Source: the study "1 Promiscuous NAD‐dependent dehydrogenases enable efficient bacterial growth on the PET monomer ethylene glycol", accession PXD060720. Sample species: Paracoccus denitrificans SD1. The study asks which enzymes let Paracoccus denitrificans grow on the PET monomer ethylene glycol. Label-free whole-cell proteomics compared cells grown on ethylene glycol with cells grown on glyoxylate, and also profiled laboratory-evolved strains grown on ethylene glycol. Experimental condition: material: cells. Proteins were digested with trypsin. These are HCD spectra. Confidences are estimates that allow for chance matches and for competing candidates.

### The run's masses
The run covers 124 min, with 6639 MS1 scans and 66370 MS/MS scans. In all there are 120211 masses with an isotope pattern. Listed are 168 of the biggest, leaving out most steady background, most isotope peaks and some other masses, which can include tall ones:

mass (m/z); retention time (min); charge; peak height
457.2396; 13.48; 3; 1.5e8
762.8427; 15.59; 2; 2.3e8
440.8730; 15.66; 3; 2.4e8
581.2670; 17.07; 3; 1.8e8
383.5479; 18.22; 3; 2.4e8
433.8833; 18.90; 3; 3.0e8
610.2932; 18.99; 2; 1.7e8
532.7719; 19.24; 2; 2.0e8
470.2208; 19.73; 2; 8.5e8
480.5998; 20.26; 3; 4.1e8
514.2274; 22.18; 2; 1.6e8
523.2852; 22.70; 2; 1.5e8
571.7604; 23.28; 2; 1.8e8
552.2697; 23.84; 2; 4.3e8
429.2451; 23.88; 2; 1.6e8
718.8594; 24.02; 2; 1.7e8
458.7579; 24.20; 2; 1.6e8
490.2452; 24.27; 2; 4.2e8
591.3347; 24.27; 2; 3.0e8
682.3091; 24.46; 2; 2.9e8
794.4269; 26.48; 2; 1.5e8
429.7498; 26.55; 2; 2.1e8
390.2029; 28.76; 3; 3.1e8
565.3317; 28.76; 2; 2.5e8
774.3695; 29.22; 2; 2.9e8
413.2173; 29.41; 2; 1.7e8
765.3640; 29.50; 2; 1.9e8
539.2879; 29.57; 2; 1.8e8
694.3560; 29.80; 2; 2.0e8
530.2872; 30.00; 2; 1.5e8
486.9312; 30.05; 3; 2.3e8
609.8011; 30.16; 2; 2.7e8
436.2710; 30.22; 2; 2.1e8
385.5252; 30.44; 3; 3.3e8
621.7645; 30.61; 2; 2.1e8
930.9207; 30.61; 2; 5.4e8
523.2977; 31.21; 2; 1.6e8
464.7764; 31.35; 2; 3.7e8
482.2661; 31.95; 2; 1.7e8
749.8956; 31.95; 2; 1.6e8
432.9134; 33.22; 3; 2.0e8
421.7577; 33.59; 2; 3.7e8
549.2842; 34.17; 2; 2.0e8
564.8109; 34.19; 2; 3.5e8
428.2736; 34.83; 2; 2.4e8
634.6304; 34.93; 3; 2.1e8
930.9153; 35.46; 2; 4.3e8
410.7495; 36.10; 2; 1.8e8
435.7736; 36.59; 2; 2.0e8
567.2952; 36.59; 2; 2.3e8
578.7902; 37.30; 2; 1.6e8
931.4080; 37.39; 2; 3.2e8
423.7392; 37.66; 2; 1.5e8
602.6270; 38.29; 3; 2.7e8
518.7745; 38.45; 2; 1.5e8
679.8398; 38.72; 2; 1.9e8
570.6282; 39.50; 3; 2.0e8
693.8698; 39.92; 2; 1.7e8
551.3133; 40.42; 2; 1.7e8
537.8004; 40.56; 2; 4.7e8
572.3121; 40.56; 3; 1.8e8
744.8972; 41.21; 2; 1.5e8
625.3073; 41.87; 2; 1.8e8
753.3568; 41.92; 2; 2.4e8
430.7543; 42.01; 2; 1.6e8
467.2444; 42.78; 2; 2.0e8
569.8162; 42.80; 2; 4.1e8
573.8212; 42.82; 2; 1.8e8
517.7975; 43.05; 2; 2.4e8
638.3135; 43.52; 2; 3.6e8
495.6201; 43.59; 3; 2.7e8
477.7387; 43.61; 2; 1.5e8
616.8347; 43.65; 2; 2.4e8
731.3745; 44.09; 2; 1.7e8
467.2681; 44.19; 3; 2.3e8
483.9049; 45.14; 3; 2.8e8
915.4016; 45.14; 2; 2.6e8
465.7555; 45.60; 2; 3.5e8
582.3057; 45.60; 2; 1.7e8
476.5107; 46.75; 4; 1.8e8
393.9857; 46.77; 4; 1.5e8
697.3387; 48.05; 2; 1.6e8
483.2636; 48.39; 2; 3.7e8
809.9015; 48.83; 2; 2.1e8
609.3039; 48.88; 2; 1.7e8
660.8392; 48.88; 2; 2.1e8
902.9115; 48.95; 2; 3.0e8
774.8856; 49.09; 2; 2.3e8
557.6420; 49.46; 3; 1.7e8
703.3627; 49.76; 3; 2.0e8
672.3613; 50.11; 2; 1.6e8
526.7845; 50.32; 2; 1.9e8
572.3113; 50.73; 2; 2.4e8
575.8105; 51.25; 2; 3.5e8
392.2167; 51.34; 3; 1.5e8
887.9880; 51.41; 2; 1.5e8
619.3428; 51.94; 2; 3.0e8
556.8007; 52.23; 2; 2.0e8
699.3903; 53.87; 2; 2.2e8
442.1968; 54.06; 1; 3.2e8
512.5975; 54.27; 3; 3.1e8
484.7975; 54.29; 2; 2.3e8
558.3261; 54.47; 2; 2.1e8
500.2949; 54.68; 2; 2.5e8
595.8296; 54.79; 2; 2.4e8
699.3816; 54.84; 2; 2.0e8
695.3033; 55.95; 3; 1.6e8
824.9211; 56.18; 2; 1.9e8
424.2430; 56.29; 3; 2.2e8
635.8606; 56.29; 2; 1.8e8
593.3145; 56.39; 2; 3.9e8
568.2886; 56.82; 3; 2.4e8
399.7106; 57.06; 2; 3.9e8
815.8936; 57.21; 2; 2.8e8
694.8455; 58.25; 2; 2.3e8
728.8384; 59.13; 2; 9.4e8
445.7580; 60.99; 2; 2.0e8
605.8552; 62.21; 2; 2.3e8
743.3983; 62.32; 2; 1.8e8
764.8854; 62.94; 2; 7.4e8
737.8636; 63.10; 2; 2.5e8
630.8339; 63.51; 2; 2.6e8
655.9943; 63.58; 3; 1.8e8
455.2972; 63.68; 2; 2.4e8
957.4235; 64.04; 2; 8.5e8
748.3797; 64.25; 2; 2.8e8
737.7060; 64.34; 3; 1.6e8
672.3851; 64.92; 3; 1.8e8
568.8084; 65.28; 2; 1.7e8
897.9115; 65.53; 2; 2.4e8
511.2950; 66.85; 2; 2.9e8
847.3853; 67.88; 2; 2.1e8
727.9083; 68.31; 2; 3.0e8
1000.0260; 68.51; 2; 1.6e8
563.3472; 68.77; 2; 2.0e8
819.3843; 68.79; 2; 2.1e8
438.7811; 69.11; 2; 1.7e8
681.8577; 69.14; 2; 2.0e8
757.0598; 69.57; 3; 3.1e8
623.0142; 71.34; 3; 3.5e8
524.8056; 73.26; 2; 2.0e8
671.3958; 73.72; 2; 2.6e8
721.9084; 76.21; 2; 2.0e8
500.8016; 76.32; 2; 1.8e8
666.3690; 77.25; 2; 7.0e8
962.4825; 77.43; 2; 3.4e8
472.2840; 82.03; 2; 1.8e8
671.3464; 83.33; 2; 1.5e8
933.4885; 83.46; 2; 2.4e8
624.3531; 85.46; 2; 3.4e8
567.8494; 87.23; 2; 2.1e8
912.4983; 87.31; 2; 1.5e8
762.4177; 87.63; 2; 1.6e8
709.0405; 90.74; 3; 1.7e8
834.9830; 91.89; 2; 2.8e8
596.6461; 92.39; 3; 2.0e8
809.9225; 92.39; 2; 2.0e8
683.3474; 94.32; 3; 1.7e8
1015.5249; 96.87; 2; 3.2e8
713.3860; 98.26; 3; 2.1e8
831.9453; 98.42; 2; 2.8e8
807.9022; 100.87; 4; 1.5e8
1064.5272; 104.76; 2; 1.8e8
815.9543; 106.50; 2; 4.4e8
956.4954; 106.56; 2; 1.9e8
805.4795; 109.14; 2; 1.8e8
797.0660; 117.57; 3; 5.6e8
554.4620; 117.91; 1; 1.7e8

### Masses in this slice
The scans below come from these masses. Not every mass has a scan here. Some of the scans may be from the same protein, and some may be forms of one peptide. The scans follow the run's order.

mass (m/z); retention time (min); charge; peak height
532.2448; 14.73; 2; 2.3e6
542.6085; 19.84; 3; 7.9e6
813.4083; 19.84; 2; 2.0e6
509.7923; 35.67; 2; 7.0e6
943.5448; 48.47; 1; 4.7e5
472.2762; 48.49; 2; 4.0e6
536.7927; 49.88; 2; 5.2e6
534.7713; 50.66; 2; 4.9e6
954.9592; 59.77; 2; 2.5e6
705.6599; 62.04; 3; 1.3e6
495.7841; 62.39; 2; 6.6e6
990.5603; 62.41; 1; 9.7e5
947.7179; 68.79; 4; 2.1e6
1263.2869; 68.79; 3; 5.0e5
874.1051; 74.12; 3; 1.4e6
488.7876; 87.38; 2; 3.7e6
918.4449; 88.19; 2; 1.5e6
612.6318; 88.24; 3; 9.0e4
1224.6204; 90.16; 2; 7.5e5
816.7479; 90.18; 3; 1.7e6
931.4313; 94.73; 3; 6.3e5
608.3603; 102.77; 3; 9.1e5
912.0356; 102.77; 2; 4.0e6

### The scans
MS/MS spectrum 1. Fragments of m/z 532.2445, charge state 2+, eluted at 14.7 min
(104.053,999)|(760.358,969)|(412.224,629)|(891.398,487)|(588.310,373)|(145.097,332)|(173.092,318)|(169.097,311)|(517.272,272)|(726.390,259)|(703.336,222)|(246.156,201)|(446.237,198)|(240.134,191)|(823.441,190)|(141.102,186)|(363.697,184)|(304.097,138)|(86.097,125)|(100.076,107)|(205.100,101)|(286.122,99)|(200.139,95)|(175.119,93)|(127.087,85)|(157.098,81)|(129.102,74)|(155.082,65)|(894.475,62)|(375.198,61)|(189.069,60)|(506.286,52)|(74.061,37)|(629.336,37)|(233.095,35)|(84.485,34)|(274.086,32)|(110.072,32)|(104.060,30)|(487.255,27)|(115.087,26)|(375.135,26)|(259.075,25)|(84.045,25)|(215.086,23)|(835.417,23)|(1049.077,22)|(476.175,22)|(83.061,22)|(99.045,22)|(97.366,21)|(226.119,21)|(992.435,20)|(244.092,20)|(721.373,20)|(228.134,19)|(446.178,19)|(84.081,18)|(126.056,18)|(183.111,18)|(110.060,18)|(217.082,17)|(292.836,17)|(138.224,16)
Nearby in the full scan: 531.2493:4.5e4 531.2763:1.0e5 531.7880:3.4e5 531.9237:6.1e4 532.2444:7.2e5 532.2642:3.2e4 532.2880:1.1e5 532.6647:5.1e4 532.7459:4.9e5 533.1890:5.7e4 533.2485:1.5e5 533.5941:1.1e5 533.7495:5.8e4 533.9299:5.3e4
Peak identities: 175.119 -> y1, 246.156 -> y2, 375.198 -> y3, 446.237 -> y4, 517.272 -> y5, 588.310 -> y6, 703.336 -> y7, 760.358 -> y8, 891.398 -> y9, 173.092 -> b2, 155.082 -> b2-H2O, 286.122 -> b3-H2O, 145.097 -> a2, 189.069 -> internal-MG, 205.100 -> internal-TM-CO, 215.086 -> internal-TM-H2O, 233.095 -> internal-TM, 244.092 -> internal-GDA, 304.097 -> internal-MGD, 375.135 -> internal-MGDA, 74.061 -> imm(T), 84.045 -> imm(E-H2O), 104.053 -> imm(M)
Sequence: ATMGDAAAEAR, probability 0.99

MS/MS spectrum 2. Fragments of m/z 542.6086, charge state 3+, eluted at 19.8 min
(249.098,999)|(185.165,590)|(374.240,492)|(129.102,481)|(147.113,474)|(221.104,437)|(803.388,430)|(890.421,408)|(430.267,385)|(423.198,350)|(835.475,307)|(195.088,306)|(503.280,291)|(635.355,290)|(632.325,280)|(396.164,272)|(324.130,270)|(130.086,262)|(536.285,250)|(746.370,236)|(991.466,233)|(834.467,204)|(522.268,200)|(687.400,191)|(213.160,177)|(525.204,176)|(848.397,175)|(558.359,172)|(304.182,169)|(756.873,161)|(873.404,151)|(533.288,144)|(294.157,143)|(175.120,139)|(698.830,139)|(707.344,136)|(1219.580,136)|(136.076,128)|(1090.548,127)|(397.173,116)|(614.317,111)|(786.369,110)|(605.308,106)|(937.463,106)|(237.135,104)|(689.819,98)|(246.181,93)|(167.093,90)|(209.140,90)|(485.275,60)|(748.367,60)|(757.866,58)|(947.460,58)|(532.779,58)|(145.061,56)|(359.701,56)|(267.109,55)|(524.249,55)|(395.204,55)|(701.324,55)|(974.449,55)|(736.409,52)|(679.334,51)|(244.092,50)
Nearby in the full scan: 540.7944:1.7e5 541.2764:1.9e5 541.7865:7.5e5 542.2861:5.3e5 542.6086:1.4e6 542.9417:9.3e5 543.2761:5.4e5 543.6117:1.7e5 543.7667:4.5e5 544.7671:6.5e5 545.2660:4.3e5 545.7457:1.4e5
Peak identities: 147.113 -> y1, 374.240 -> y4, 503.280 -> y5, 632.325 -> y6, 746.370 -> y7, 803.388 -> y8, 890.421 -> y9, 991.466 -> y10, 1090.548 -> y11, 1219.580 -> y12, 707.344 -> y14²⁺, 756.873 -> y15²⁺, 213.160 -> b2, 536.285 -> b5, 635.355 -> b6, 736.409 -> b7, 129.102 -> y1-H2O, 130.086 -> y1-NH3, 485.275 -> y5-H2O, 614.317 -> y6-H2O, 786.369 -> y8-NH3, 873.404 -> y9-NH3, 974.449 -> y10-NH3, 698.830 -> y14-NH3²⁺, 748.367 -> y15-NH3²⁺, 359.701 -> b7-H2O²⁺, 185.165 -> a2, 145.061 -> internal-SG, 167.093 -> internal-GH-CO, 195.088 -> internal-GH, 244.092 -> internal-NE, 249.098 -> internal-HE-H2O, 267.109 -> internal-HE, 294.157 -> internal-VGH, 324.130 -> internal-GHE, 423.198 -> internal-VGHE
Sequence: IVGHEVTSGNEEGGLK, probability 0.99

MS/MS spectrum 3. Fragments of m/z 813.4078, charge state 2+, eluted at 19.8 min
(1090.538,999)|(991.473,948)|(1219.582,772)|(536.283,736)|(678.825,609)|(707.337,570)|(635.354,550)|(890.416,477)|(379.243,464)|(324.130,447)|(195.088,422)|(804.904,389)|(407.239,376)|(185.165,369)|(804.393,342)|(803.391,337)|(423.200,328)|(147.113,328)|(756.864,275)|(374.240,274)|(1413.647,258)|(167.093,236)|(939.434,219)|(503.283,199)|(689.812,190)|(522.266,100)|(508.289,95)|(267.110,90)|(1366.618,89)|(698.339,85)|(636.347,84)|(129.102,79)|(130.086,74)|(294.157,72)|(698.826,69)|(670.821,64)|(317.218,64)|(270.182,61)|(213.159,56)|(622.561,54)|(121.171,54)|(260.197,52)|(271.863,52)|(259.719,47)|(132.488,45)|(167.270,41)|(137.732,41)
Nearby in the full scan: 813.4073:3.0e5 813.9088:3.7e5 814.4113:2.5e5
Same neutral mass as scan 2, in a different charge state and at about the same time. Recurring here: scan 2's y5, y8, y9, y10, y11, y12, y14²⁺ and y15²⁺.
Peak identities: 147.113 -> y1, 260.197 -> y2, 317.218 -> y3, 374.240 -> y4, 503.283 -> y5, 803.391 -> y8, 890.416 -> y9, 991.473 -> y10, 1090.538 -> y11, 1219.582 -> y12, 678.825 -> y13²⁺, 1413.647 -> y14, 707.337 -> y14²⁺, 756.864 -> y15²⁺, 213.159 -> b2, 270.182 -> b3, 407.239 -> b4, 536.283 -> b5, 635.354 -> b6, 1366.618 -> b14, 129.102 -> y1-H2O, 130.086 -> y1-NH3, 698.339 -> y14-H2O²⁺, 698.826 -> y14-NH3²⁺, 185.165 -> a2, 379.243 -> a4, 508.289 -> a5, 804.393 -> prec-H2O²⁺, 804.904 -> prec-NH3²⁺, 167.093 -> internal-GH-CO, 195.088 -> internal-GH, 267.110 -> internal-HE, 294.157 -> internal-VGH, 324.130 -> internal-GHE, 423.200 -> internal-VGHE
Sequence: IVGHEVTSGNEEGGLK, probability 0.99

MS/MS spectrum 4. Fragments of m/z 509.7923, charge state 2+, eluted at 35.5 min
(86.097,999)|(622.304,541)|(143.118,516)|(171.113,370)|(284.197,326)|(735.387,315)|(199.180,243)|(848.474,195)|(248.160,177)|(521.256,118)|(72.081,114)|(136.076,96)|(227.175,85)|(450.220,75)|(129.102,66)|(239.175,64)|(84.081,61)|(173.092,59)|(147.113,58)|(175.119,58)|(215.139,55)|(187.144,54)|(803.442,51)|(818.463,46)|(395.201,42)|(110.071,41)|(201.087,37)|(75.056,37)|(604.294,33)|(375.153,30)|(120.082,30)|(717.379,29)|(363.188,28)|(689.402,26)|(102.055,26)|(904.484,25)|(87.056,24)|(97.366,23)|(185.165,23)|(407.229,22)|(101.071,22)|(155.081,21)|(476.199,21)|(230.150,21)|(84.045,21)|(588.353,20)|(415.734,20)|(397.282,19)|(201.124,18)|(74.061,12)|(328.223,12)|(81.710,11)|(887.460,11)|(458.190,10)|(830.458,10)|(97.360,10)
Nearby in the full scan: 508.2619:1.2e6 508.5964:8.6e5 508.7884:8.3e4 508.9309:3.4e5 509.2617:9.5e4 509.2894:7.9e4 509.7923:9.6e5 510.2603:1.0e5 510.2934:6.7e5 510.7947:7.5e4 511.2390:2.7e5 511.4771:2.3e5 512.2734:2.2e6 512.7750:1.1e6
Peak identities: 147.113 -> y1, 248.160 -> y2, 363.188 -> y3, 450.220 -> y4, 521.256 -> y5, 622.304 -> y6, 735.387 -> y7, 848.474 -> y8, 171.113 -> b2, 284.197 -> b3, 397.282 -> b4, 129.102 -> y1-H2O, 230.150 -> y2-H2O, 604.294 -> y6-H2O, 717.379 -> y7-H2O, 830.458 -> y8-H2O, 415.734 -> y8-H2O²⁺, 143.118 -> a2, 155.081 -> internal-TA-H2O, 173.092 -> internal-TA, 187.144 -> internal-IT-CO, 199.180 -> internal-IL-CO, 215.139 -> internal-IT, 227.175 -> internal-IL, 328.223 -> internal-LIT, 375.153 -> internal-TASD, 74.061 -> imm(T), 84.081 -> imm(K-NH3), 86.097 -> imm(L/I)
Sequence: GILITASDTK, probability 0.99

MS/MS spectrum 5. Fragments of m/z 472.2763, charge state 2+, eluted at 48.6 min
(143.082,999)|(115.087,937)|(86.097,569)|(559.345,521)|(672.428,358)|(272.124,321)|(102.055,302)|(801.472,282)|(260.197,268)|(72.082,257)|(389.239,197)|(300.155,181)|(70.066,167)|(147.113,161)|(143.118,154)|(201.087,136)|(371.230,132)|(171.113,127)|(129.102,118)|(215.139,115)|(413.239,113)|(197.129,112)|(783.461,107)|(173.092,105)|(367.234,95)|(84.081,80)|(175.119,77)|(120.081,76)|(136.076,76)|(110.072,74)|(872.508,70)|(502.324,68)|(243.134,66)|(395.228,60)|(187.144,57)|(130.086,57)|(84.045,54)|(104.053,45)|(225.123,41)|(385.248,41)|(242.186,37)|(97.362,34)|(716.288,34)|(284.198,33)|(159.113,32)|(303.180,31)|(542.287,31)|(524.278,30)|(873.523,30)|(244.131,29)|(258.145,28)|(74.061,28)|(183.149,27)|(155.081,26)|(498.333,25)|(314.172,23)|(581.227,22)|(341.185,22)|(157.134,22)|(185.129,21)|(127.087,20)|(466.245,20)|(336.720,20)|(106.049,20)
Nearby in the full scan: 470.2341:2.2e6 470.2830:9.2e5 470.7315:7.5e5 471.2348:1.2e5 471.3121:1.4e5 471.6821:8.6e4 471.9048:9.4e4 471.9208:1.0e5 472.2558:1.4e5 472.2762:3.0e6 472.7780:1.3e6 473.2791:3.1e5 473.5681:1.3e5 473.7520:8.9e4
Peak identities: 147.113 -> y1, 260.197 -> y2, 389.239 -> y3, 502.324 -> y4, 559.345 -> y5, 672.428 -> y6, 336.720 -> y6²⁺, 801.472 -> y7, 872.508 -> y8, 143.082 -> b2, 272.124 -> b3, 129.102 -> y1-H2O, 130.086 -> y1-NH3, 242.186 -> y2-H2O, 371.230 -> y3-H2O, 783.461 -> y7-H2O, 115.087 -> a2, 244.131 -> a3, 143.118 -> internal-LG-CO, 171.113 -> internal-LG, 173.092 -> internal-AE-CO, 201.087 -> internal-AE, 215.139 -> internal-EL-CO, 225.123 -> internal-EL-H2O, 243.134 -> internal-EL, 284.198 -> internal-LGI, 300.155 -> internal-ELG, 314.172 -> internal-AEL, 413.239 -> internal-ELGI, 84.045 -> imm(E-H2O), 84.081 -> imm(K-NH3), 86.097 -> imm(L/I), 102.055 -> imm(E)
Sequence: AAELGIELK, probability 0.99

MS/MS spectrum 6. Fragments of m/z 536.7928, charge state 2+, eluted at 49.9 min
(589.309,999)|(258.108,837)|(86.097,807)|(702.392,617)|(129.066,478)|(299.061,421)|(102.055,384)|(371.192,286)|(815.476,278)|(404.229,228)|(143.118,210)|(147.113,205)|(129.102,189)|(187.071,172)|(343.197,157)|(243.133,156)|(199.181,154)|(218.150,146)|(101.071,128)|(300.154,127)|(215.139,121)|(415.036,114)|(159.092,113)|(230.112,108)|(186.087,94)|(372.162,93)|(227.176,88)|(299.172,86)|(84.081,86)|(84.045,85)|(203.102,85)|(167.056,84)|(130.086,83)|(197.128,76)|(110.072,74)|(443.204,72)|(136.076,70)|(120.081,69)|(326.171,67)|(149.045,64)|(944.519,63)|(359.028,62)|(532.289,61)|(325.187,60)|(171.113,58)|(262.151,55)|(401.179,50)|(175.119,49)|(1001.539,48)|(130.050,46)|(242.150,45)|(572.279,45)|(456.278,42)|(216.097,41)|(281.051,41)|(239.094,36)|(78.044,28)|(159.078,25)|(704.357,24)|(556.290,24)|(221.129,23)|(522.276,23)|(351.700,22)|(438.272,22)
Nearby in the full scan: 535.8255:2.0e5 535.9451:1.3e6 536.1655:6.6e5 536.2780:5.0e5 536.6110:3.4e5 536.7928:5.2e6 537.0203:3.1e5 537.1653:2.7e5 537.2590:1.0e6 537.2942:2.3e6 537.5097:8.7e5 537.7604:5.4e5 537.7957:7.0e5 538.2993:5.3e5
Peak identities: 147.113 -> y1, 218.150 -> y2, 404.229 -> y3, 532.289 -> y4, 589.309 -> y5, 702.392 -> y6, 351.700 -> y6²⁺, 815.476 -> y7, 944.519 -> y8, 1001.539 -> y9, 129.066 -> b2, 258.108 -> b3, 371.192 -> b4, 129.102 -> y1-H2O, 130.086 -> y1-NH3, 572.279 -> y5-NH3, 101.071 -> a2, 230.112 -> a3, 343.197 -> a4, 143.118 -> internal-IG-CO, 159.078 -> internal-GE-CO, 171.113 -> internal-IG, 186.087 -> internal-GQ, 187.071 -> internal-GE, 199.181 -> internal-LI-CO, 215.139 -> internal-EL-CO, 227.176 -> internal-LI, 243.133 -> internal-EL, 299.172 -> internal-IGQ, 300.154 -> internal-GEL, 443.204 -> internal-GQWA, 84.045 -> imm(E-H2O), 84.081 -> imm(K-NH3), 86.097 -> imm(L/I), 102.055 -> imm(E), 159.092 -> imm(W)
Sequence: AGELIGQWAK, probability 0.99

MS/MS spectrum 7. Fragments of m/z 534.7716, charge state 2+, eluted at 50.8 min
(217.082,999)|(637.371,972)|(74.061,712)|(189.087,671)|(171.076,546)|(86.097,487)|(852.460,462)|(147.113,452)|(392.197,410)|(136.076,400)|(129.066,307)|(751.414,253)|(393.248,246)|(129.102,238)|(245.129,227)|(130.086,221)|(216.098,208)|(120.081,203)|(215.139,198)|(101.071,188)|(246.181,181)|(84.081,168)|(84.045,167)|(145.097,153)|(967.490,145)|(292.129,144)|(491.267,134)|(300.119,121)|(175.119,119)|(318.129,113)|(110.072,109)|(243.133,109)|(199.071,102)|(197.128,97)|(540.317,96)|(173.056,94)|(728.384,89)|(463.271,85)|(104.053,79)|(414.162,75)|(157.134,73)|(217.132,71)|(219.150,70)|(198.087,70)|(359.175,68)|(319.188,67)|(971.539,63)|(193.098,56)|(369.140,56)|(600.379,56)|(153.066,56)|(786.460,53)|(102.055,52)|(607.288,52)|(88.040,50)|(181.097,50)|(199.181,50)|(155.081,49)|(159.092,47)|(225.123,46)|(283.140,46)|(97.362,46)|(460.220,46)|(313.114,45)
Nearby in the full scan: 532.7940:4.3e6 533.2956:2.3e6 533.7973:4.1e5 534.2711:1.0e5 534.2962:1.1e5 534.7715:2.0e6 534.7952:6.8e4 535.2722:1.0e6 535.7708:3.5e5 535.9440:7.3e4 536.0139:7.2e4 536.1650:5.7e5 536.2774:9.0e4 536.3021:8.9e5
Peak identities: 147.113 -> y1, 246.181 -> y2, 393.248 -> y3, 540.317 -> y4, 637.371 -> y5, 319.188 -> y5²⁺, 751.414 -> y6, 852.460 -> y7, 967.490 -> y8, 217.082 -> b2, 318.129 -> b3, 129.102 -> y1-H2O, 130.086 -> y1-NH3, 199.071 -> b2-H2O, 300.119 -> b3-H2O, 414.162 -> b4-H2O, 74.061 -> a1, 189.087 -> a2, 198.087 -> internal-TN-H2O, 216.098 -> internal-TN, 217.132 -> internal-PF-CO, 245.129 -> internal-PF, 392.197 -> internal-PFF, 460.220 -> internal-TNPF, 491.267 -> internal-PFFV, 84.081 -> imm(K-NH3), 88.040 -> imm(D), 120.081 -> imm(F)
Sequence: TDTNPFFVK, probability 0.99

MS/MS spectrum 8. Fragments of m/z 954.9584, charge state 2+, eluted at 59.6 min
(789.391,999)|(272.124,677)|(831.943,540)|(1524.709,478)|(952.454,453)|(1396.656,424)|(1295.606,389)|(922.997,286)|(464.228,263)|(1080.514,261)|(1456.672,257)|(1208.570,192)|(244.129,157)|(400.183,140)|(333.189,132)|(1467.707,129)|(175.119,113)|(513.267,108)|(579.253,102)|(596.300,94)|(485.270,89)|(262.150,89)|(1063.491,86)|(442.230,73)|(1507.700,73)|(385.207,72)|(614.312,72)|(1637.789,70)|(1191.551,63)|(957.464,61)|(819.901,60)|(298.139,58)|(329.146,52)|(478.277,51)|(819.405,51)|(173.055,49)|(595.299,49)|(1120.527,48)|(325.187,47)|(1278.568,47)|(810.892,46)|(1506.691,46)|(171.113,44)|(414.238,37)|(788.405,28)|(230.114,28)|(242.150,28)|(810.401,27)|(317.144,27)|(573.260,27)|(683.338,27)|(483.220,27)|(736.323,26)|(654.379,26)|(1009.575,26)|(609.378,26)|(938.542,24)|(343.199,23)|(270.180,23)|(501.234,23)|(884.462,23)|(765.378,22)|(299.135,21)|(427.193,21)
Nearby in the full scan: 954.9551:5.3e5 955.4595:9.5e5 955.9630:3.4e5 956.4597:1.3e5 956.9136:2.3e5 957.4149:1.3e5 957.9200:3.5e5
Peak identities: 175.119 -> y1, 262.150 -> y2, 333.189 -> y3, 464.228 -> y4, 579.253 -> y5, 789.391 -> y7, 952.454 -> y8, 1080.514 -> y9, 1208.570 -> y10, 1295.606 -> y11, 1396.656 -> y12, 1524.709 -> y14, 1637.789 -> y15, 819.405 -> y15²⁺, 173.055 -> b2, 272.124 -> b3, 385.207 -> b4, 442.230 -> b5, 513.267 -> b6, 614.312 -> b7, 957.464 -> b10, 1120.527 -> b11, 1063.491 -> y9-NH3, 1191.551 -> y10-NH3, 1278.568 -> y11-NH3, 1506.691 -> y14-H2O, 810.401 -> y15-H2O²⁺, 810.892 -> y15-NH3²⁺, 596.300 -> b7-H2O, 683.338 -> b8-H2O, 244.129 -> a3, 485.270 -> a6, 171.113 -> internal-IG, 230.114 -> internal-GAT, 242.150 -> internal-IGA, 270.180 -> internal-GVI, 299.135 -> internal-TSQ-H2O, 317.144 -> internal-TSQ, 343.199 -> internal-IGAT, 819.901 -> y15²⁺ iso1, 1507.700 -> y14-H2O iso1
Sequence: DGVIGATSQQYPLDMASR, probability 0.99

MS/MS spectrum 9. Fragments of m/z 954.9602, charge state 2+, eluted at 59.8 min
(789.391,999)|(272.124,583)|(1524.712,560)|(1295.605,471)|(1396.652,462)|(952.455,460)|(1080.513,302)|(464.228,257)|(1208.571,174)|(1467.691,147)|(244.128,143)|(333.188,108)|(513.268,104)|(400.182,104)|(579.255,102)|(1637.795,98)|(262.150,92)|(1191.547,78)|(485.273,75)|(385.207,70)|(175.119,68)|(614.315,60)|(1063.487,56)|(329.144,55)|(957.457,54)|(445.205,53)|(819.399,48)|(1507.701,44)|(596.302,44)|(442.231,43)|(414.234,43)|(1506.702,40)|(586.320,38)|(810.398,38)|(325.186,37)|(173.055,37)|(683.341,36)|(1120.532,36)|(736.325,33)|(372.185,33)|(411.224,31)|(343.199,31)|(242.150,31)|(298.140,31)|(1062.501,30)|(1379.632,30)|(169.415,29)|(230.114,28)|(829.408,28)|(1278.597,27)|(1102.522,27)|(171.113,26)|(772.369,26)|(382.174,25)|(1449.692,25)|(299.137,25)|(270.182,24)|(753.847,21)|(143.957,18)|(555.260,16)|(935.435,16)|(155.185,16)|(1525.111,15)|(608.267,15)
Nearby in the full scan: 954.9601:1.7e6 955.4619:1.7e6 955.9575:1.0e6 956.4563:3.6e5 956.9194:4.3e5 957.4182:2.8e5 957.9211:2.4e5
The same precursor as scan 8 and at about the same time. Recurring here: scan 8's y8, y9, y10, y11, y12, y14, y15 and y15²⁺.
Peak identities: 175.119 -> y1, 262.150 -> y2, 333.188 -> y3, 464.228 -> y4, 579.255 -> y5, 789.391 -> y7, 952.455 -> y8, 1080.513 -> y9, 1208.571 -> y10, 1295.605 -> y11, 1396.652 -> y12, 1467.691 -> y13, 1524.712 -> y14, 1637.795 -> y15, 819.399 -> y15²⁺, 173.055 -> b2, 272.124 -> b3, 385.207 -> b4, 442.231 -> b5, 513.268 -> b6, 614.315 -> b7, 829.408 -> b9, 957.457 -> b10, 1120.532 -> b11, 772.369 -> y7-NH3, 935.435 -> y8-NH3, 1062.501 -> y9-H2O, 1063.487 -> y9-NH3, 1191.547 -> y10-NH3, 1379.632 -> y12-NH3, 1506.702 -> y14-H2O, 753.847 -> y14-H2O²⁺, 810.398 -> y15-H2O²⁺, 596.302 -> b7-H2O, 683.341 -> b8-H2O, 1102.522 -> b11-H2O, 244.128 -> a3, 414.234 -> a5, 485.273 -> a6, 586.320 -> a7, 171.113 -> internal-IG, 230.114 -> internal-GAT, 242.150 -> internal-IGA, 270.182 -> internal-GVI, 343.199 -> internal-IGAT, 445.205 -> internal-TSQQ, 1507.701 -> y14-H2O iso1
Sequence: DGVIGATSQQYPLDMASR, probability 0.99

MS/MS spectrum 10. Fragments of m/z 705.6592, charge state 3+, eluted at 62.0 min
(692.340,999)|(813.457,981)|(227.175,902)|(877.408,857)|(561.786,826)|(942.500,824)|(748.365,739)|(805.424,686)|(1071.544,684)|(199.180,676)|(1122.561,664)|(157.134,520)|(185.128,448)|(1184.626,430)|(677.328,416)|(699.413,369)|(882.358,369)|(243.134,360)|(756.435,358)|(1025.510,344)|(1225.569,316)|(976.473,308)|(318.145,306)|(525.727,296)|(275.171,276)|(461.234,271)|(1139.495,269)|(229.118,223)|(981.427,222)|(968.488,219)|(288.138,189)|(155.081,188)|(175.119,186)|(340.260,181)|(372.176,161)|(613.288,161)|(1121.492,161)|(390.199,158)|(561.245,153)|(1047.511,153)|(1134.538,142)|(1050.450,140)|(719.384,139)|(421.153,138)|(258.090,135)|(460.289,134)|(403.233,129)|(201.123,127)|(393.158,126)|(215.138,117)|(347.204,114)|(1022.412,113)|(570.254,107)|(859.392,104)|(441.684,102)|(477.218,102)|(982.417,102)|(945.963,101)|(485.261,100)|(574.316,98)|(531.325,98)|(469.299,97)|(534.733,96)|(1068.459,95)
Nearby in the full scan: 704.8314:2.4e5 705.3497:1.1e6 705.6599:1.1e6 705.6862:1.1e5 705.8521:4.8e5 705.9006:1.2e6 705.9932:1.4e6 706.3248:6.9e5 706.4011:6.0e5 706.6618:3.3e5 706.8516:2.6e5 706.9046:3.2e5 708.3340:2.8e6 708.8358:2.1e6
Peak identities: 275.171 -> y3, 390.199 -> y4, 461.234 -> y5, 574.316 -> y6, 677.328 -> y7, 748.365 -> y8, 877.408 -> y9, 976.473 -> y10, 1047.511 -> y11, 1134.538 -> y12, 229.118 -> b2, 882.358 -> b8, 441.684 -> b8²⁺, 981.427 -> b9, 1068.459 -> b10, 534.733 -> b10²⁺, 1139.495 -> b11, 570.254 -> b11²⁺, 859.392 -> y9-H2O, 1050.450 -> b10-H2O, 525.727 -> b10-H2O²⁺, 1121.492 -> b11-H2O, 561.245 -> b11-H2O²⁺, 201.123 -> a2, 288.138 -> internal-ACI
Sequence: IDGDHESQVSAVEACIADGAK, probability 0.90

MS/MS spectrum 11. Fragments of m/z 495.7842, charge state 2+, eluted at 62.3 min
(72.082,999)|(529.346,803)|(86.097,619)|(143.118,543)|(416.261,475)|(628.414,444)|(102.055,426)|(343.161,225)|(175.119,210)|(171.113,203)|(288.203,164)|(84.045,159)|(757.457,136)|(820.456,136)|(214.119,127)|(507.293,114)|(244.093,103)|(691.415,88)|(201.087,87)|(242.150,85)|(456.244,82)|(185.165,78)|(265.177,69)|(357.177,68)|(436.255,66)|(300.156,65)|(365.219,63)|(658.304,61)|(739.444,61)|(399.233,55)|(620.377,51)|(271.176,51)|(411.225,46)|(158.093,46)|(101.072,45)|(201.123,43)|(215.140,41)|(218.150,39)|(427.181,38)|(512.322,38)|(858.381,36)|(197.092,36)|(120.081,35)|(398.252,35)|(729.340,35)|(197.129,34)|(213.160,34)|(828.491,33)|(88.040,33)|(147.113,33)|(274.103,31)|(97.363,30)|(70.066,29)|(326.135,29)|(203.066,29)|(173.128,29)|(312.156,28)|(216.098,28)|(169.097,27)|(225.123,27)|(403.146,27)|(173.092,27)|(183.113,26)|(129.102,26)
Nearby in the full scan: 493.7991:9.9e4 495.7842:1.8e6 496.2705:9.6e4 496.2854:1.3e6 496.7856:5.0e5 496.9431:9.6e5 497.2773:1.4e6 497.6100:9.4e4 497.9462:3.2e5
Peak identities: 147.113 -> y1, 218.150 -> y2, 365.219 -> y3, 436.255 -> y4, 507.293 -> y5, 620.377 -> y6, 691.415 -> y7, 820.456 -> y8, 171.113 -> b2, 300.156 -> b3, 129.102 -> y1-H2O, 201.123 -> y2-NH3, 143.118 -> a2, 84.045 -> imm(E-H2O), 86.097 -> imm(L/I), 102.055 -> imm(E), 120.081 -> imm(F)
Sequence: GIEAIAAFAK, probability 0.99
Probably mixed in: VNELSDAEVLQIR [z=3] - 175.119 -> y1, 214.119 -> b2, 288.203 -> y2, 343.161 -> b3, 416.261 -> y3, 456.244 -> b4, 529.346 -> y4, 628.414 -> y5, 658.304 -> b6, 729.340 -> b7, 757.457 -> y6, 828.491 -> y7, 858.381 -> b8

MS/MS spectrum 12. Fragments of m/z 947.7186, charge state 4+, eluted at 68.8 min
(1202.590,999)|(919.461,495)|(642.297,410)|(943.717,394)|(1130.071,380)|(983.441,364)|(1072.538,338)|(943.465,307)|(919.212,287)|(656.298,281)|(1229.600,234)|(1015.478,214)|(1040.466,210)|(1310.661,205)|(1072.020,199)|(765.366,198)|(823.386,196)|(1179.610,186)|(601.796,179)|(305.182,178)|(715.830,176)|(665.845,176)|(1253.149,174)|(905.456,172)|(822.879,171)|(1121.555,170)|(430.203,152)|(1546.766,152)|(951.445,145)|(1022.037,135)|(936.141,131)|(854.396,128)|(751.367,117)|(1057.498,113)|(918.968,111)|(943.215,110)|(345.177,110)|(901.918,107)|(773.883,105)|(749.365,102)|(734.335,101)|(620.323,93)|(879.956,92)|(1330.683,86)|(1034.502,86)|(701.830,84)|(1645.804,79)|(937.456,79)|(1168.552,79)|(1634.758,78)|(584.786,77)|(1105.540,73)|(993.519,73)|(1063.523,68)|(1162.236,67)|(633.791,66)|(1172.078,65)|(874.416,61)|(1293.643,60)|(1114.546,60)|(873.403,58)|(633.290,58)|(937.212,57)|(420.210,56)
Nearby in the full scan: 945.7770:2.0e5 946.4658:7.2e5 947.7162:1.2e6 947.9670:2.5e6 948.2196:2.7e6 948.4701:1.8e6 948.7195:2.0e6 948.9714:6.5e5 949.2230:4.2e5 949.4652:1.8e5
Peak identities: 305.182 -> y3, 420.210 -> y4, 620.323 -> y6, 749.365 -> y7, 905.456 -> y9, 1034.502 -> y10, 1105.540 -> y11, 1202.590 -> y12, 601.796 -> y12²⁺, 1330.683 -> y13, 665.845 -> y13²⁺, 1546.766 -> y15, 773.883 -> y15²⁺, 1645.804 -> y16, 879.956 -> y17²⁺, 993.519 -> y19²⁺, 1022.037 -> y20²⁺, 1130.071 -> y22²⁺, 1179.610 -> y23²⁺, 1253.149 -> y24²⁺, 1310.661 -> y25²⁺, 918.968 -> y35⁴⁺, 430.203 -> b4, 656.298 -> b6, 854.396 -> b8, 983.441 -> b9, 1040.466 -> b10, 1168.552 -> b11, 584.786 -> b11²⁺, 642.297 -> b12²⁺, 715.830 -> b13²⁺, 765.366 -> b14²⁺, 822.879 -> b15²⁺, 873.403 -> b16²⁺, 901.918 -> b17²⁺, 951.445 -> b18²⁺, 1015.478 -> b19²⁺, 1072.020 -> b20²⁺, 1121.555 -> b21²⁺, 1172.078 -> b22²⁺, 1229.600 -> b23²⁺, 1293.643 -> b24²⁺, 633.290 -> b12-H2O²⁺, 633.791 -> b12-NH3²⁺, 943.215 -> prec-H2O⁴⁺, 943.465 -> prec-NH3⁴⁺, 345.177 -> internal-TDK, 823.386 -> b15²⁺ iso1, 919.212 -> y35⁴⁺ iso1, 919.461 -> y35⁴⁺ iso2, 943.717 -> prec-NH3⁴⁺ iso1
Sequence: DGTRPEPTEGKDFVDTGVQLVTDKPAEGVESIDSAK, probability 0.99

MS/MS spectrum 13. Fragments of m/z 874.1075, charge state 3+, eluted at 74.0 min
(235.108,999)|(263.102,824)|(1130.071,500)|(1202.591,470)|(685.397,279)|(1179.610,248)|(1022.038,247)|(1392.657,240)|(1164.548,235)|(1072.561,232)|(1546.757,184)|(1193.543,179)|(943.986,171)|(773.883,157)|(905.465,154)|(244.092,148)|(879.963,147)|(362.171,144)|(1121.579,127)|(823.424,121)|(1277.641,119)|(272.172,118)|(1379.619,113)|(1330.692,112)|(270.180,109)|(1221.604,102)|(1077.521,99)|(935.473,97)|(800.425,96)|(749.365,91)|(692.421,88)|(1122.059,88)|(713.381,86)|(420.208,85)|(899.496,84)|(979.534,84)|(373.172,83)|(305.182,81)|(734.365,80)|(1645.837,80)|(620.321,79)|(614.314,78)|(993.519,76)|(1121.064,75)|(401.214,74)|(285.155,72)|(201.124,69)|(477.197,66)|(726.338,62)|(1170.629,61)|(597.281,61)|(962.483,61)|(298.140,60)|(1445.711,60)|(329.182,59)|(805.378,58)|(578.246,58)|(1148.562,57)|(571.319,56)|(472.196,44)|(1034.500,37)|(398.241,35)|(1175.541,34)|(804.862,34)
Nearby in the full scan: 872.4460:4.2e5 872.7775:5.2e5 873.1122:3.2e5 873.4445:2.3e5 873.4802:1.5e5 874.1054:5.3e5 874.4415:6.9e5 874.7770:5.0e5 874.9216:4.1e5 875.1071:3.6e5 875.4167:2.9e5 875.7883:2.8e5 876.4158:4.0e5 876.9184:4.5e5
Against scan 12, the neutral mass is about 1167.54 Da lighter. Shared peaks include that scan's y15, y15²⁺, y16, y17²⁺, y19²⁺, y20²⁺, y22²⁺ and y23²⁺.
Peak identities: 305.182 -> y3, 420.208 -> y4, 620.321 -> y6, 749.365 -> y7, 905.465 -> y9, 1034.500 -> y10, 1202.591 -> y12, 1330.692 -> y13, 1445.711 -> y14, 1546.757 -> y15, 773.883 -> y15²⁺, 1645.837 -> y16, 823.424 -> y16²⁺, 879.963 -> y17²⁺, 943.986 -> y18²⁺, 993.519 -> y19²⁺, 1022.038 -> y20²⁺, 1072.561 -> y21²⁺, 1130.071 -> y22²⁺, 1179.610 -> y23²⁺, 263.102 -> b2, 362.171 -> b3, 477.197 -> b4, 578.246 -> b5, 201.124 -> y2-NH3, 935.473 -> y18-NH3²⁺, 1121.064 -> y22-H2O²⁺, 235.108 -> a2, 285.155 -> internal-GVQ, 298.140 -> internal-PAE, 373.172 -> internal-VDTG, 398.241 -> internal-GVQL
Sequence: DFVDTGVQLVTDKPAEGVESIDSAK, probability 0.99

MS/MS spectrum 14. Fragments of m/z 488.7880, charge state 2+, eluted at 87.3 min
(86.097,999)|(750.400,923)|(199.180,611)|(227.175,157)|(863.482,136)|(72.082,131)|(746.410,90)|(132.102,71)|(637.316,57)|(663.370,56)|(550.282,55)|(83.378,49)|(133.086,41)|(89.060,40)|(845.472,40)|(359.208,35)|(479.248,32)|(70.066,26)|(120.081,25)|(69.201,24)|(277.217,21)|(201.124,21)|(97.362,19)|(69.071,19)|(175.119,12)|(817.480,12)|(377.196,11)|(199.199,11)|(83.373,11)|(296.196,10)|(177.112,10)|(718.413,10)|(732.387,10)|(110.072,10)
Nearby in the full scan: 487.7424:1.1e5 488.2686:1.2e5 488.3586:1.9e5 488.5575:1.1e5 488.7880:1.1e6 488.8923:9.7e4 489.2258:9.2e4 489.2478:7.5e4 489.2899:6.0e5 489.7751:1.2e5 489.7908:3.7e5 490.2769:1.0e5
Peak identities: -
Sequence: no reliable match

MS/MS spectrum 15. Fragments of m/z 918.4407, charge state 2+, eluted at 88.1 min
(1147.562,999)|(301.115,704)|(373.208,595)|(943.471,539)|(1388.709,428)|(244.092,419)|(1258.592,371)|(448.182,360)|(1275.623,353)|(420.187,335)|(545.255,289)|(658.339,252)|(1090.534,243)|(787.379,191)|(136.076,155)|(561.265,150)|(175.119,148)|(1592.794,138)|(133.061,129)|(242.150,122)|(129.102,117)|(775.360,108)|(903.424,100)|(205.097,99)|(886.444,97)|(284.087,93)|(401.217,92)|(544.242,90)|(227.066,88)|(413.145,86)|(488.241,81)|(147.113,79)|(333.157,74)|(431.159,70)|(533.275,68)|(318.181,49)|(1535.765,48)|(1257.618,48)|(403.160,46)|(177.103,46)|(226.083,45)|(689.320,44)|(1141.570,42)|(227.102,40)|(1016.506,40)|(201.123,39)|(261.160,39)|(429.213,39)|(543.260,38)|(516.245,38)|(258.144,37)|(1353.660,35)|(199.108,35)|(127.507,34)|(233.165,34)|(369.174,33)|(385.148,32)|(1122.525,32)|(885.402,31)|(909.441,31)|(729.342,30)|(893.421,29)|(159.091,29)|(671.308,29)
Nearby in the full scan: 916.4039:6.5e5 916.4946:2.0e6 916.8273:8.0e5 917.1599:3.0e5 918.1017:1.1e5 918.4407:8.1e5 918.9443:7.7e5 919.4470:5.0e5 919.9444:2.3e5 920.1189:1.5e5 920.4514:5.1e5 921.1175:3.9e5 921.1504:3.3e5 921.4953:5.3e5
Peak identities: 147.113 -> y1, 373.208 -> y3, 488.241 -> y4, 545.255 -> y5, 658.339 -> y6, 787.379 -> y7, 886.444 -> y8, 943.471 -> y9, 1090.534 -> y10, 1147.562 -> y11, 1275.623 -> y12, 1388.709 -> y13, 1535.765 -> y14, 1592.794 -> y15, 244.092 -> b2, 301.115 -> b3, 448.182 -> b4, 561.265 -> b5, 689.320 -> b6, 893.421 -> b8, 129.102 -> y1-H2O, 258.144 -> y2-H2O, 1257.618 -> y12-H2O, 1258.592 -> y12-NH3, 226.083 -> b2-H2O, 227.066 -> b2-NH3, 284.087 -> b3-NH3, 431.159 -> b4-NH3, 543.260 -> b5-H2O, 544.242 -> b5-NH3, 671.308 -> b6-H2O, 420.187 -> a4, 533.275 -> a5, 909.441 -> prec-H2O²⁺, 177.103 -> internal-GF-CO, 199.108 -> internal-PE-CO, 205.097 -> internal-GF, 227.102 -> internal-PE, 233.165 -> internal-FL-CO, 242.150 -> internal-LQ, 261.160 -> internal-FL, 318.181 -> internal-GFL, 333.157 -> internal-QGF
Sequence: DQGFLQGFGVELGDPEK, probability 0.99

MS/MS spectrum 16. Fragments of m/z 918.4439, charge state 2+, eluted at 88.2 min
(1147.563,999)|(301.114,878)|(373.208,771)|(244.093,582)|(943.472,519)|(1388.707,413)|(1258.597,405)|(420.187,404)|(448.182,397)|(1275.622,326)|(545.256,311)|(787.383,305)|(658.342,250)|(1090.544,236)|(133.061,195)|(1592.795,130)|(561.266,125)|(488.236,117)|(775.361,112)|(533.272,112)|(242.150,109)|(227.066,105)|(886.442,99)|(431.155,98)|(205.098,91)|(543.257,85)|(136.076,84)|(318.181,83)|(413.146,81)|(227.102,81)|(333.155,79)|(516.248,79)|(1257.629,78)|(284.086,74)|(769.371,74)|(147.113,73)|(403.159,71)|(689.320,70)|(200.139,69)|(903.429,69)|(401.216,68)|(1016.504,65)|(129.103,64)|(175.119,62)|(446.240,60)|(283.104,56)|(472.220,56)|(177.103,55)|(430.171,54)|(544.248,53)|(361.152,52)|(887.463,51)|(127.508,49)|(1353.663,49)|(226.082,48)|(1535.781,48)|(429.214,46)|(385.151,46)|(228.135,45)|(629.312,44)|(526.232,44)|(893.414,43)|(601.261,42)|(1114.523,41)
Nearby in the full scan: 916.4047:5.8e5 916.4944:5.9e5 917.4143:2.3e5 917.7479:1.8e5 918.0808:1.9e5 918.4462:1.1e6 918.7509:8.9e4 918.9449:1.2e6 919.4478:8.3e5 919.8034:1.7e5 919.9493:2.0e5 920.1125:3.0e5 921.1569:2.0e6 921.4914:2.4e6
Same precursor as scan 15 and at about the same time. Shared peaks include that scan's y7, y9, y10, y11, y12, y13, y14 and y15.
Peak identities: 147.113 -> y1, 373.208 -> y3, 488.236 -> y4, 545.256 -> y5, 658.342 -> y6, 787.383 -> y7, 943.472 -> y9, 1090.544 -> y10, 1147.563 -> y11, 1275.622 -> y12, 1388.707 -> y13, 1535.781 -> y14, 1592.795 -> y15, 244.093 -> b2, 301.114 -> b3, 448.182 -> b4, 561.266 -> b5, 689.320 -> b6, 893.414 -> b8, 129.103 -> y1-H2O, 769.371 -> y7-H2O, 1258.597 -> y12-NH3, 629.312 -> y12-H2O²⁺, 226.082 -> b2-H2O, 227.066 -> b2-NH3, 283.104 -> b3-H2O, 284.086 -> b3-NH3, 430.171 -> b4-H2O, 431.155 -> b4-NH3, 543.257 -> b5-H2O, 420.187 -> a4, 533.272 -> a5, 177.103 -> internal-GF-CO, 205.098 -> internal-GF, 227.102 -> internal-PE, 242.150 -> internal-LQ, 318.181 -> internal-GFL, 333.155 -> internal-QGF, 446.240 -> internal-QGFL
Sequence: DQGFLQGFGVELGDPEK, probability 0.99

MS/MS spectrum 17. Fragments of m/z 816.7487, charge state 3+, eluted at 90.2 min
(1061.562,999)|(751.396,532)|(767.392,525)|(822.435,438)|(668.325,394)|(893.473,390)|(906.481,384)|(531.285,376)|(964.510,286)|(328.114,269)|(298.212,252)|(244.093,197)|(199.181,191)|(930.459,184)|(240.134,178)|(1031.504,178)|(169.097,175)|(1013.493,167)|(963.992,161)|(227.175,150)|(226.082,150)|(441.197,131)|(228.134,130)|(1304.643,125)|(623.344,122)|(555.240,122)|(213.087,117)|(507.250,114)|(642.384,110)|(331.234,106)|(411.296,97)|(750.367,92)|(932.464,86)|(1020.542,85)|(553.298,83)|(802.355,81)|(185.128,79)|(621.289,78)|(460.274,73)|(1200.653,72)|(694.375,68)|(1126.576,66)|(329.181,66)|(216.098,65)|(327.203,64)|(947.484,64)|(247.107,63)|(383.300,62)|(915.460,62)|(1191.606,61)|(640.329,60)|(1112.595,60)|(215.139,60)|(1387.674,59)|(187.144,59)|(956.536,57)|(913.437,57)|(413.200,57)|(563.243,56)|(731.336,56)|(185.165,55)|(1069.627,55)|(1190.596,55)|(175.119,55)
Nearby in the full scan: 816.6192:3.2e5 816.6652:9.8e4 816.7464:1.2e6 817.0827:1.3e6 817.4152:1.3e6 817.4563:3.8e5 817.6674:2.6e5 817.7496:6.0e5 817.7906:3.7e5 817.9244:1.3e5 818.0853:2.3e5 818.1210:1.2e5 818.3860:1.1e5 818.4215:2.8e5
Peak identities: 331.234 -> y3, 460.274 -> y4, 623.344 -> y5, 694.375 -> y6, 751.396 -> y7, 822.435 -> y8, 893.473 -> y9, 964.510 -> y10, 1061.562 -> y11, 531.285 -> y11²⁺, 1190.596 -> y12, 1304.643 -> y13, 213.087 -> b2, 328.114 -> b3, 441.197 -> b4, 555.240 -> b5, 668.325 -> b6, 767.392 -> b7, 930.459 -> b8, 1031.504 -> b9, 1387.674 -> b12, 750.367 -> b7-NH3, 913.437 -> b8-NH3, 1013.493 -> b9-H2O, 1126.576 -> b10-H2O, 413.200 -> a4, 640.329 -> a6, 169.097 -> internal-PA, 185.128 -> internal-AL, 187.144 -> internal-TI-CO, 215.139 -> internal-TI, 216.098 -> internal-NE-CO, 226.082 -> internal-NE-H2O, 228.134 -> internal-IN, 240.134 -> internal-PAA, 244.093 -> internal-NE, 327.203 -> internal-NLV, 329.181 -> internal-TIN, 553.298 -> internal-PDINL, 1191.606 -> y12 iso1
Sequence: DPDINLVYTINEPAAAGAYEALK, probability 0.99
Probably mixed in: IIALIDPASGGELMIEGKPVDIAK [z=3] - 227.175 -> b2, 298.212 -> b3, 411.296 -> b4, 642.384 -> y6, 956.536 -> y9, 1069.627 -> y10

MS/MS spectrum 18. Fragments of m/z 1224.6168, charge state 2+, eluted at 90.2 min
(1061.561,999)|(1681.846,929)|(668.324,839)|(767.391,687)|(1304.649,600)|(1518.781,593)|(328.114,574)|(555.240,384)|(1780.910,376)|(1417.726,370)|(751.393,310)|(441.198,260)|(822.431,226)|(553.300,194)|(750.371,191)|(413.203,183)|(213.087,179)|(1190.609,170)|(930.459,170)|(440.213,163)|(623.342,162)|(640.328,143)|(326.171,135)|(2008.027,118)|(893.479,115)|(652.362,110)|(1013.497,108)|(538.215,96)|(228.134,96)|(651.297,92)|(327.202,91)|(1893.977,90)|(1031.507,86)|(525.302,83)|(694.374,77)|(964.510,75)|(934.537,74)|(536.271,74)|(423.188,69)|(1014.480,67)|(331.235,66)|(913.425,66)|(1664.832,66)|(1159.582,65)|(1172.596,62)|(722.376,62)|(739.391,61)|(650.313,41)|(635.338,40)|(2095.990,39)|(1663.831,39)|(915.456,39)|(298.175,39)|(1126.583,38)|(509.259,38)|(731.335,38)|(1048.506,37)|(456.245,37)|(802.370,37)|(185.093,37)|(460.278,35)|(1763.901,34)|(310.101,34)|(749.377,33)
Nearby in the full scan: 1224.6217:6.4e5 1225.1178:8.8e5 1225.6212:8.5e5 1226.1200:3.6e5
Same neutral mass as scan 17, at another charge and at about the same time. Shared peaks include that scan's y6, y7, y8, y9, y10, y11, y12 and y13.
Peak identities: 331.235 -> y3, 460.278 -> y4, 623.342 -> y5, 694.374 -> y6, 751.393 -> y7, 822.431 -> y8, 893.479 -> y9, 964.510 -> y10, 1061.561 -> y11, 1190.609 -> y12, 1304.649 -> y13, 1417.726 -> y14, 1518.781 -> y15, 1681.846 -> y16, 1780.910 -> y17, 1893.977 -> y18, 2008.027 -> y19, 213.087 -> b2, 328.114 -> b3, 441.198 -> b4, 555.240 -> b5, 668.324 -> b6, 767.391 -> b7, 930.459 -> b8, 1031.507 -> b9, 1172.596 -> y12-H2O, 1663.831 -> y16-H2O, 1664.832 -> y16-NH3, 1763.901 -> y17-NH3, 310.101 -> b3-H2O, 423.188 -> b4-H2O, 538.215 -> b5-NH3, 650.313 -> b6-H2O, 651.297 -> b6-NH3, 749.377 -> b7-H2O, 750.371 -> b7-NH3, 913.425 -> b8-NH3, 1013.497 -> b9-H2O, 1014.480 -> b9-NH3, 1126.583 -> b10-H2O, 185.093 -> a2, 413.203 -> a4, 640.328 -> a6, 228.134 -> internal-IN, 326.171 -> internal-PDI, 327.202 -> internal-NLV, 440.213 -> internal-PDIN, 456.245 -> internal-DINL, 553.300 -> internal-PDINL, 652.362 -> internal-PDINLV
Sequence: DPDINLVYTINEPAAAGAYEALK, probability 0.99

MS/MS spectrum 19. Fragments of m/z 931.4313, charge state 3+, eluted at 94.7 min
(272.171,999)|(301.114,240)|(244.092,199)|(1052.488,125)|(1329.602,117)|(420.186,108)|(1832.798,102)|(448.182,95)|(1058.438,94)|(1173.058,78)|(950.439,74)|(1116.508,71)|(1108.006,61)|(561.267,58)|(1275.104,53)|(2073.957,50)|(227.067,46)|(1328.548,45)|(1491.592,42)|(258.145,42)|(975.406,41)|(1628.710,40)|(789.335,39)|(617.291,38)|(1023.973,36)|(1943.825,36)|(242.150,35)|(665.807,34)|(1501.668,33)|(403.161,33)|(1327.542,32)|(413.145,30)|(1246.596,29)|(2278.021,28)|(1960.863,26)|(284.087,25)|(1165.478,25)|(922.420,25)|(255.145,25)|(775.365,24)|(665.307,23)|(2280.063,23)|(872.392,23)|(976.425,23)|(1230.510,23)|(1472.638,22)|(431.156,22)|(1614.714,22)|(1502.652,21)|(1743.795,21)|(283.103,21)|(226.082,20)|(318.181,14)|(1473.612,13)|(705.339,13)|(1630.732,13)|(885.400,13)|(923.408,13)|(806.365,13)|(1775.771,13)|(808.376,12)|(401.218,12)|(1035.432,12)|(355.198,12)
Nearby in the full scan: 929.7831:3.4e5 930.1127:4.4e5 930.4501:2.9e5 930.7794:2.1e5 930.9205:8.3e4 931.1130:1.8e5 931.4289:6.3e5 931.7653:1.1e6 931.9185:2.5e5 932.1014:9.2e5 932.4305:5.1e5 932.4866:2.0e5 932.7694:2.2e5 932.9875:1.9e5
Against scan 16, this peptide measures about 956.40 Da heavier. Recurring here: that scan's b2, b3, b4 and b5. Moved by the same mass: that scan's y3 to 1329.602 (y11 here), y5 to 1501.668 (y13 here), y6 to 1614.714 (y14 here), y7 to 1743.795 (y15 here).
Peak identities: 272.171 -> y2, 617.291 -> y5, 789.335 -> y7, 975.406 -> y8, 1329.602 -> y11, 665.307 -> y11²⁺, 1501.668 -> y13, 1614.714 -> y14, 1743.795 -> y15, 872.392 -> y15²⁺, 1023.973 -> y18²⁺, 1052.488 -> y19²⁺, 1116.508 -> y20²⁺, 1173.058 -> y21²⁺, 1246.596 -> y22²⁺, 1275.104 -> y23²⁺, 244.092 -> b2, 301.114 -> b3, 448.182 -> b4, 561.267 -> b5, 950.439 -> b9, 255.145 -> y2-NH3, 1108.006 -> y20-NH3²⁺, 226.082 -> b2-H2O, 227.067 -> b2-NH3, 283.103 -> b3-H2O, 284.087 -> b3-NH3, 431.156 -> b4-NH3, 420.186 -> a4, 242.150 -> internal-LQ, 258.145 -> internal-EK, 318.181 -> internal-GFL, 355.198 -> internal-PEK, 665.807 -> y11²⁺ iso1
Sequence: DQGFLQGFGVELGDPEKWGDETDPR, probability 0.99

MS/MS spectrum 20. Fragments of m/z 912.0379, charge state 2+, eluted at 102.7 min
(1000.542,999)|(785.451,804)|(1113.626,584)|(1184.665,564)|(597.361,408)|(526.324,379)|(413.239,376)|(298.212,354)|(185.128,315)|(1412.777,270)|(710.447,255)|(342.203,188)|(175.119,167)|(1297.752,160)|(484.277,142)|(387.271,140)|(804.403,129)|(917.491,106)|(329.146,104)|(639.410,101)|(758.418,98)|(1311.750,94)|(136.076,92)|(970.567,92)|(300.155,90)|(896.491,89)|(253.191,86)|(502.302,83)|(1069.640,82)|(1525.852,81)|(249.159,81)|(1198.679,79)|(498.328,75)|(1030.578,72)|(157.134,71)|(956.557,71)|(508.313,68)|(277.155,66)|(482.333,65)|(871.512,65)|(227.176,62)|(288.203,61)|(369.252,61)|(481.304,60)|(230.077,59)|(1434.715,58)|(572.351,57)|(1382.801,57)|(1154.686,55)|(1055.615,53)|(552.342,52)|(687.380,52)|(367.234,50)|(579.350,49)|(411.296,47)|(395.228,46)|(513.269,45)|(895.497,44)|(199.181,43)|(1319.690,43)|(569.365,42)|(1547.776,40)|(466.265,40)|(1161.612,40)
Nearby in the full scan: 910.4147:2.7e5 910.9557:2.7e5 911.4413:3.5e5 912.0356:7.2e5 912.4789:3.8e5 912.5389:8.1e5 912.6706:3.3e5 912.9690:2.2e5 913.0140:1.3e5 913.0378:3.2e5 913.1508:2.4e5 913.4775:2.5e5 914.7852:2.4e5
Peak identities: 175.119 -> y1, 288.203 -> y2, 387.271 -> y3, 502.302 -> y4, 785.451 -> y7, 1000.542 -> y9, 1113.626 -> y10, 1184.665 -> y11, 1297.752 -> y12, 1412.777 -> y13, 1525.852 -> y14, 185.128 -> b2, 298.212 -> b3, 411.296 -> b4, 526.324 -> b5, 639.410 -> b6, 710.447 -> b7, 895.497 -> y8-H2O, 896.491 -> y8-NH3, 508.313 -> b5-H2O, 157.134 -> a2, 498.328 -> a5, 199.181 -> internal-LL-CO, 227.176 -> internal-LL, 300.155 -> internal-DLA, 342.203 -> internal-LLD, 413.239 -> internal-ALLD
Sequence: IALLDLAISQPSVDVLR, probability 0.99
Probably mixed in: LYLDGTMLIGAMDGVVR [z=2] - 277.155 -> b2, 804.403 -> y8, 917.491 -> y9, 1030.578 -> y10, 1161.612 -> y11, 1319.690 -> y13, 1434.715 -> y14

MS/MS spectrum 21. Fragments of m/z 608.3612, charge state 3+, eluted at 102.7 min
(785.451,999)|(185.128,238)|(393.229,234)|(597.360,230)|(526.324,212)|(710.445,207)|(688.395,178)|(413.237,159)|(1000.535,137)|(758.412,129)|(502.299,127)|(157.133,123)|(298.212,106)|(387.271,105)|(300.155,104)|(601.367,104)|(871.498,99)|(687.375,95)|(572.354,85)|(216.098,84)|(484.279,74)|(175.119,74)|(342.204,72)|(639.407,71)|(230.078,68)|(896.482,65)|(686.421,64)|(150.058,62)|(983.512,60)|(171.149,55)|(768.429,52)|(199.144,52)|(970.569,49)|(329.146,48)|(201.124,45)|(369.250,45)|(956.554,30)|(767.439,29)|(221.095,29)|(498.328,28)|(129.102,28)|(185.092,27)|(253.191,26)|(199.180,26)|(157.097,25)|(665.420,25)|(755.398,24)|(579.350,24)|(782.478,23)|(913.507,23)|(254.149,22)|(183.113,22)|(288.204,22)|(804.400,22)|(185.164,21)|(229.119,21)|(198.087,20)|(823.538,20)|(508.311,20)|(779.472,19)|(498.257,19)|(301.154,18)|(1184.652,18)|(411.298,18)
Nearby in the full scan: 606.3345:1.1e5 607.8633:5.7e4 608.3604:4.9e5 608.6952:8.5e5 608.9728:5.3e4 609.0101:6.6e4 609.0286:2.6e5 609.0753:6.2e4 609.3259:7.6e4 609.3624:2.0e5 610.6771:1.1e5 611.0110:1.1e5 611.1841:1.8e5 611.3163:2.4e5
The same neutral mass as scan 20, in a different charge state and at about the same time. Shared peaks include that scan's b7, y1, y2, y3, y4, y7, y9 and y11.
Peak identities: 175.119 -> y1, 288.204 -> y2, 387.271 -> y3, 502.299 -> y4, 601.367 -> y5, 688.395 -> y6, 785.451 -> y7, 393.229 -> y7²⁺, 913.507 -> y8, 1000.535 -> y9, 1184.652 -> y11, 185.128 -> b2, 298.212 -> b3, 411.298 -> b4, 526.324 -> b5, 639.407 -> b6, 710.445 -> b7, 767.439 -> y7-H2O, 768.429 -> y7-NH3, 896.482 -> y8-NH3, 983.512 -> y9-NH3, 508.311 -> b5-H2O, 157.133 -> a2, 498.328 -> a5, 157.097 -> internal-PS-CO, 183.113 -> internal-IS-H2O, 185.092 -> internal-PS, 198.087 -> internal-SQ-H2O, 201.124 -> internal-IS, 216.098 -> internal-SQ, 229.119 -> internal-LD, 300.155 -> internal-DLA, 342.204 -> internal-LLD, 413.237 -> internal-ALLD, 498.257 -> internal-PSVDV
Sequence: IALLDLAISQPSVDVLR, probability 0.99

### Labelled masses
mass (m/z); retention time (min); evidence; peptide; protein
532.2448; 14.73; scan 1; ATMGDAAAEAR; Mannose-binding protein / fructose-binding protein / ribose-binding protein (A1AZC3)
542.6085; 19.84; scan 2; IVGHEVTSGNEEGGLK; Mannose-binding protein / fructose-binding protein / ribose-binding protein (A1AZC3)
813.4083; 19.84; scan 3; IVGHEVTSGNEEGGLK; Mannose-binding protein / fructose-binding protein / ribose-binding protein (A1AZC3)
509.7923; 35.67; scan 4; GILITASDTK; Mannose-binding protein / fructose-binding protein / ribose-binding protein (A1AZC3)
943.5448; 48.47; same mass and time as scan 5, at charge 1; AAELGIELK; Mannose-binding protein / fructose-binding protein / ribose-binding protein (A1AZC3)
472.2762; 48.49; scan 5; AAELGIELK; Mannose-binding protein / fructose-binding protein / ribose-binding protein (A1AZC3)
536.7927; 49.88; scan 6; AGELIGQWAK; Mannose-binding protein / fructose-binding protein / ribose-binding protein (A1AZC3)
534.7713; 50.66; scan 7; TDTNPFFVK; Mannose-binding protein / fructose-binding protein / ribose-binding protein (A1AZC3)
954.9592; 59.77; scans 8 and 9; DGVIGATSQQYPLDMASR; Mannose-binding protein / fructose-binding protein / ribose-binding protein (A1AZC3)
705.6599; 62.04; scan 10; IDGDHESQVSAVEACIADGAK; Mannose-binding protein / fructose-binding protein / ribose-binding protein (A1AZC3)
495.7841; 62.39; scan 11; GIEAIAAFAK; Mannose-binding protein / fructose-binding protein / ribose-binding protein (A1AZC3)
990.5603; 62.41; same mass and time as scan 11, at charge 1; GIEAIAAFAK; Mannose-binding protein / fructose-binding protein / ribose-binding protein (A1AZC3)
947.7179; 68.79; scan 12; DGTRPEPTEGKDFVDTGVQLVTDKPAEGVESIDSAK; Mannose-binding protein / fructose-binding protein / ribose-binding protein (A1AZC3)
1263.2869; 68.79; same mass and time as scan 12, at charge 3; DGTRPEPTEGKDFVDTGVQLVTDKPAEGVESIDSAK; Mannose-binding protein / fructose-binding protein / ribose-binding protein (A1AZC3)
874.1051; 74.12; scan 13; DFVDTGVQLVTDKPAEGVESIDSAK; Mannose-binding protein / fructose-binding protein / ribose-binding protein (A1AZC3)
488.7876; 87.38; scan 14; no label; -
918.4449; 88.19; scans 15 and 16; DQGFLQGFGVELGDPEK; Mannose-binding protein / fructose-binding protein / ribose-binding protein (A1AZC3)
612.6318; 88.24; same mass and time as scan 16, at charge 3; DQGFLQGFGVELGDPEK; Mannose-binding protein / fructose-binding protein / ribose-binding protein (A1AZC3)
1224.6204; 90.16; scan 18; DPDINLVYTINEPAAAGAYEALK; Mannose-binding protein / fructose-binding protein / ribose-binding protein (A1AZC3)
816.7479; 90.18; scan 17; DPDINLVYTINEPAAAGAYEALK; Mannose-binding protein / fructose-binding protein / ribose-binding protein (A1AZC3)
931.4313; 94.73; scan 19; DQGFLQGFGVELGDPEKWGDETDPR; Mannose-binding protein / fructose-binding protein / ribose-binding protein (A1AZC3)
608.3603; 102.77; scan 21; IALLDLAISQPSVDVLR; Mannose-binding protein / fructose-binding protein / ribose-binding protein (A1AZC3)
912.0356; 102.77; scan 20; IALLDLAISQPSVDVLR; Mannose-binding protein / fructose-binding protein / ribose-binding protein (A1AZC3)

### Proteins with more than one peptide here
- Scans 1, 2, 3, 4, 5, 6, 7, 8, 9, 10, 11, 12, 13, 15, 16, 17, 18, 19, 20 and 21: 15 peptides of Mannose-binding protein / fructose-binding protein / ribose-binding protein (Pden_0505, A1AZC3). These scans cover residues 34-42, 51-59, 65-95, 135-213, 222-244 and 269-332 of its 339 residues.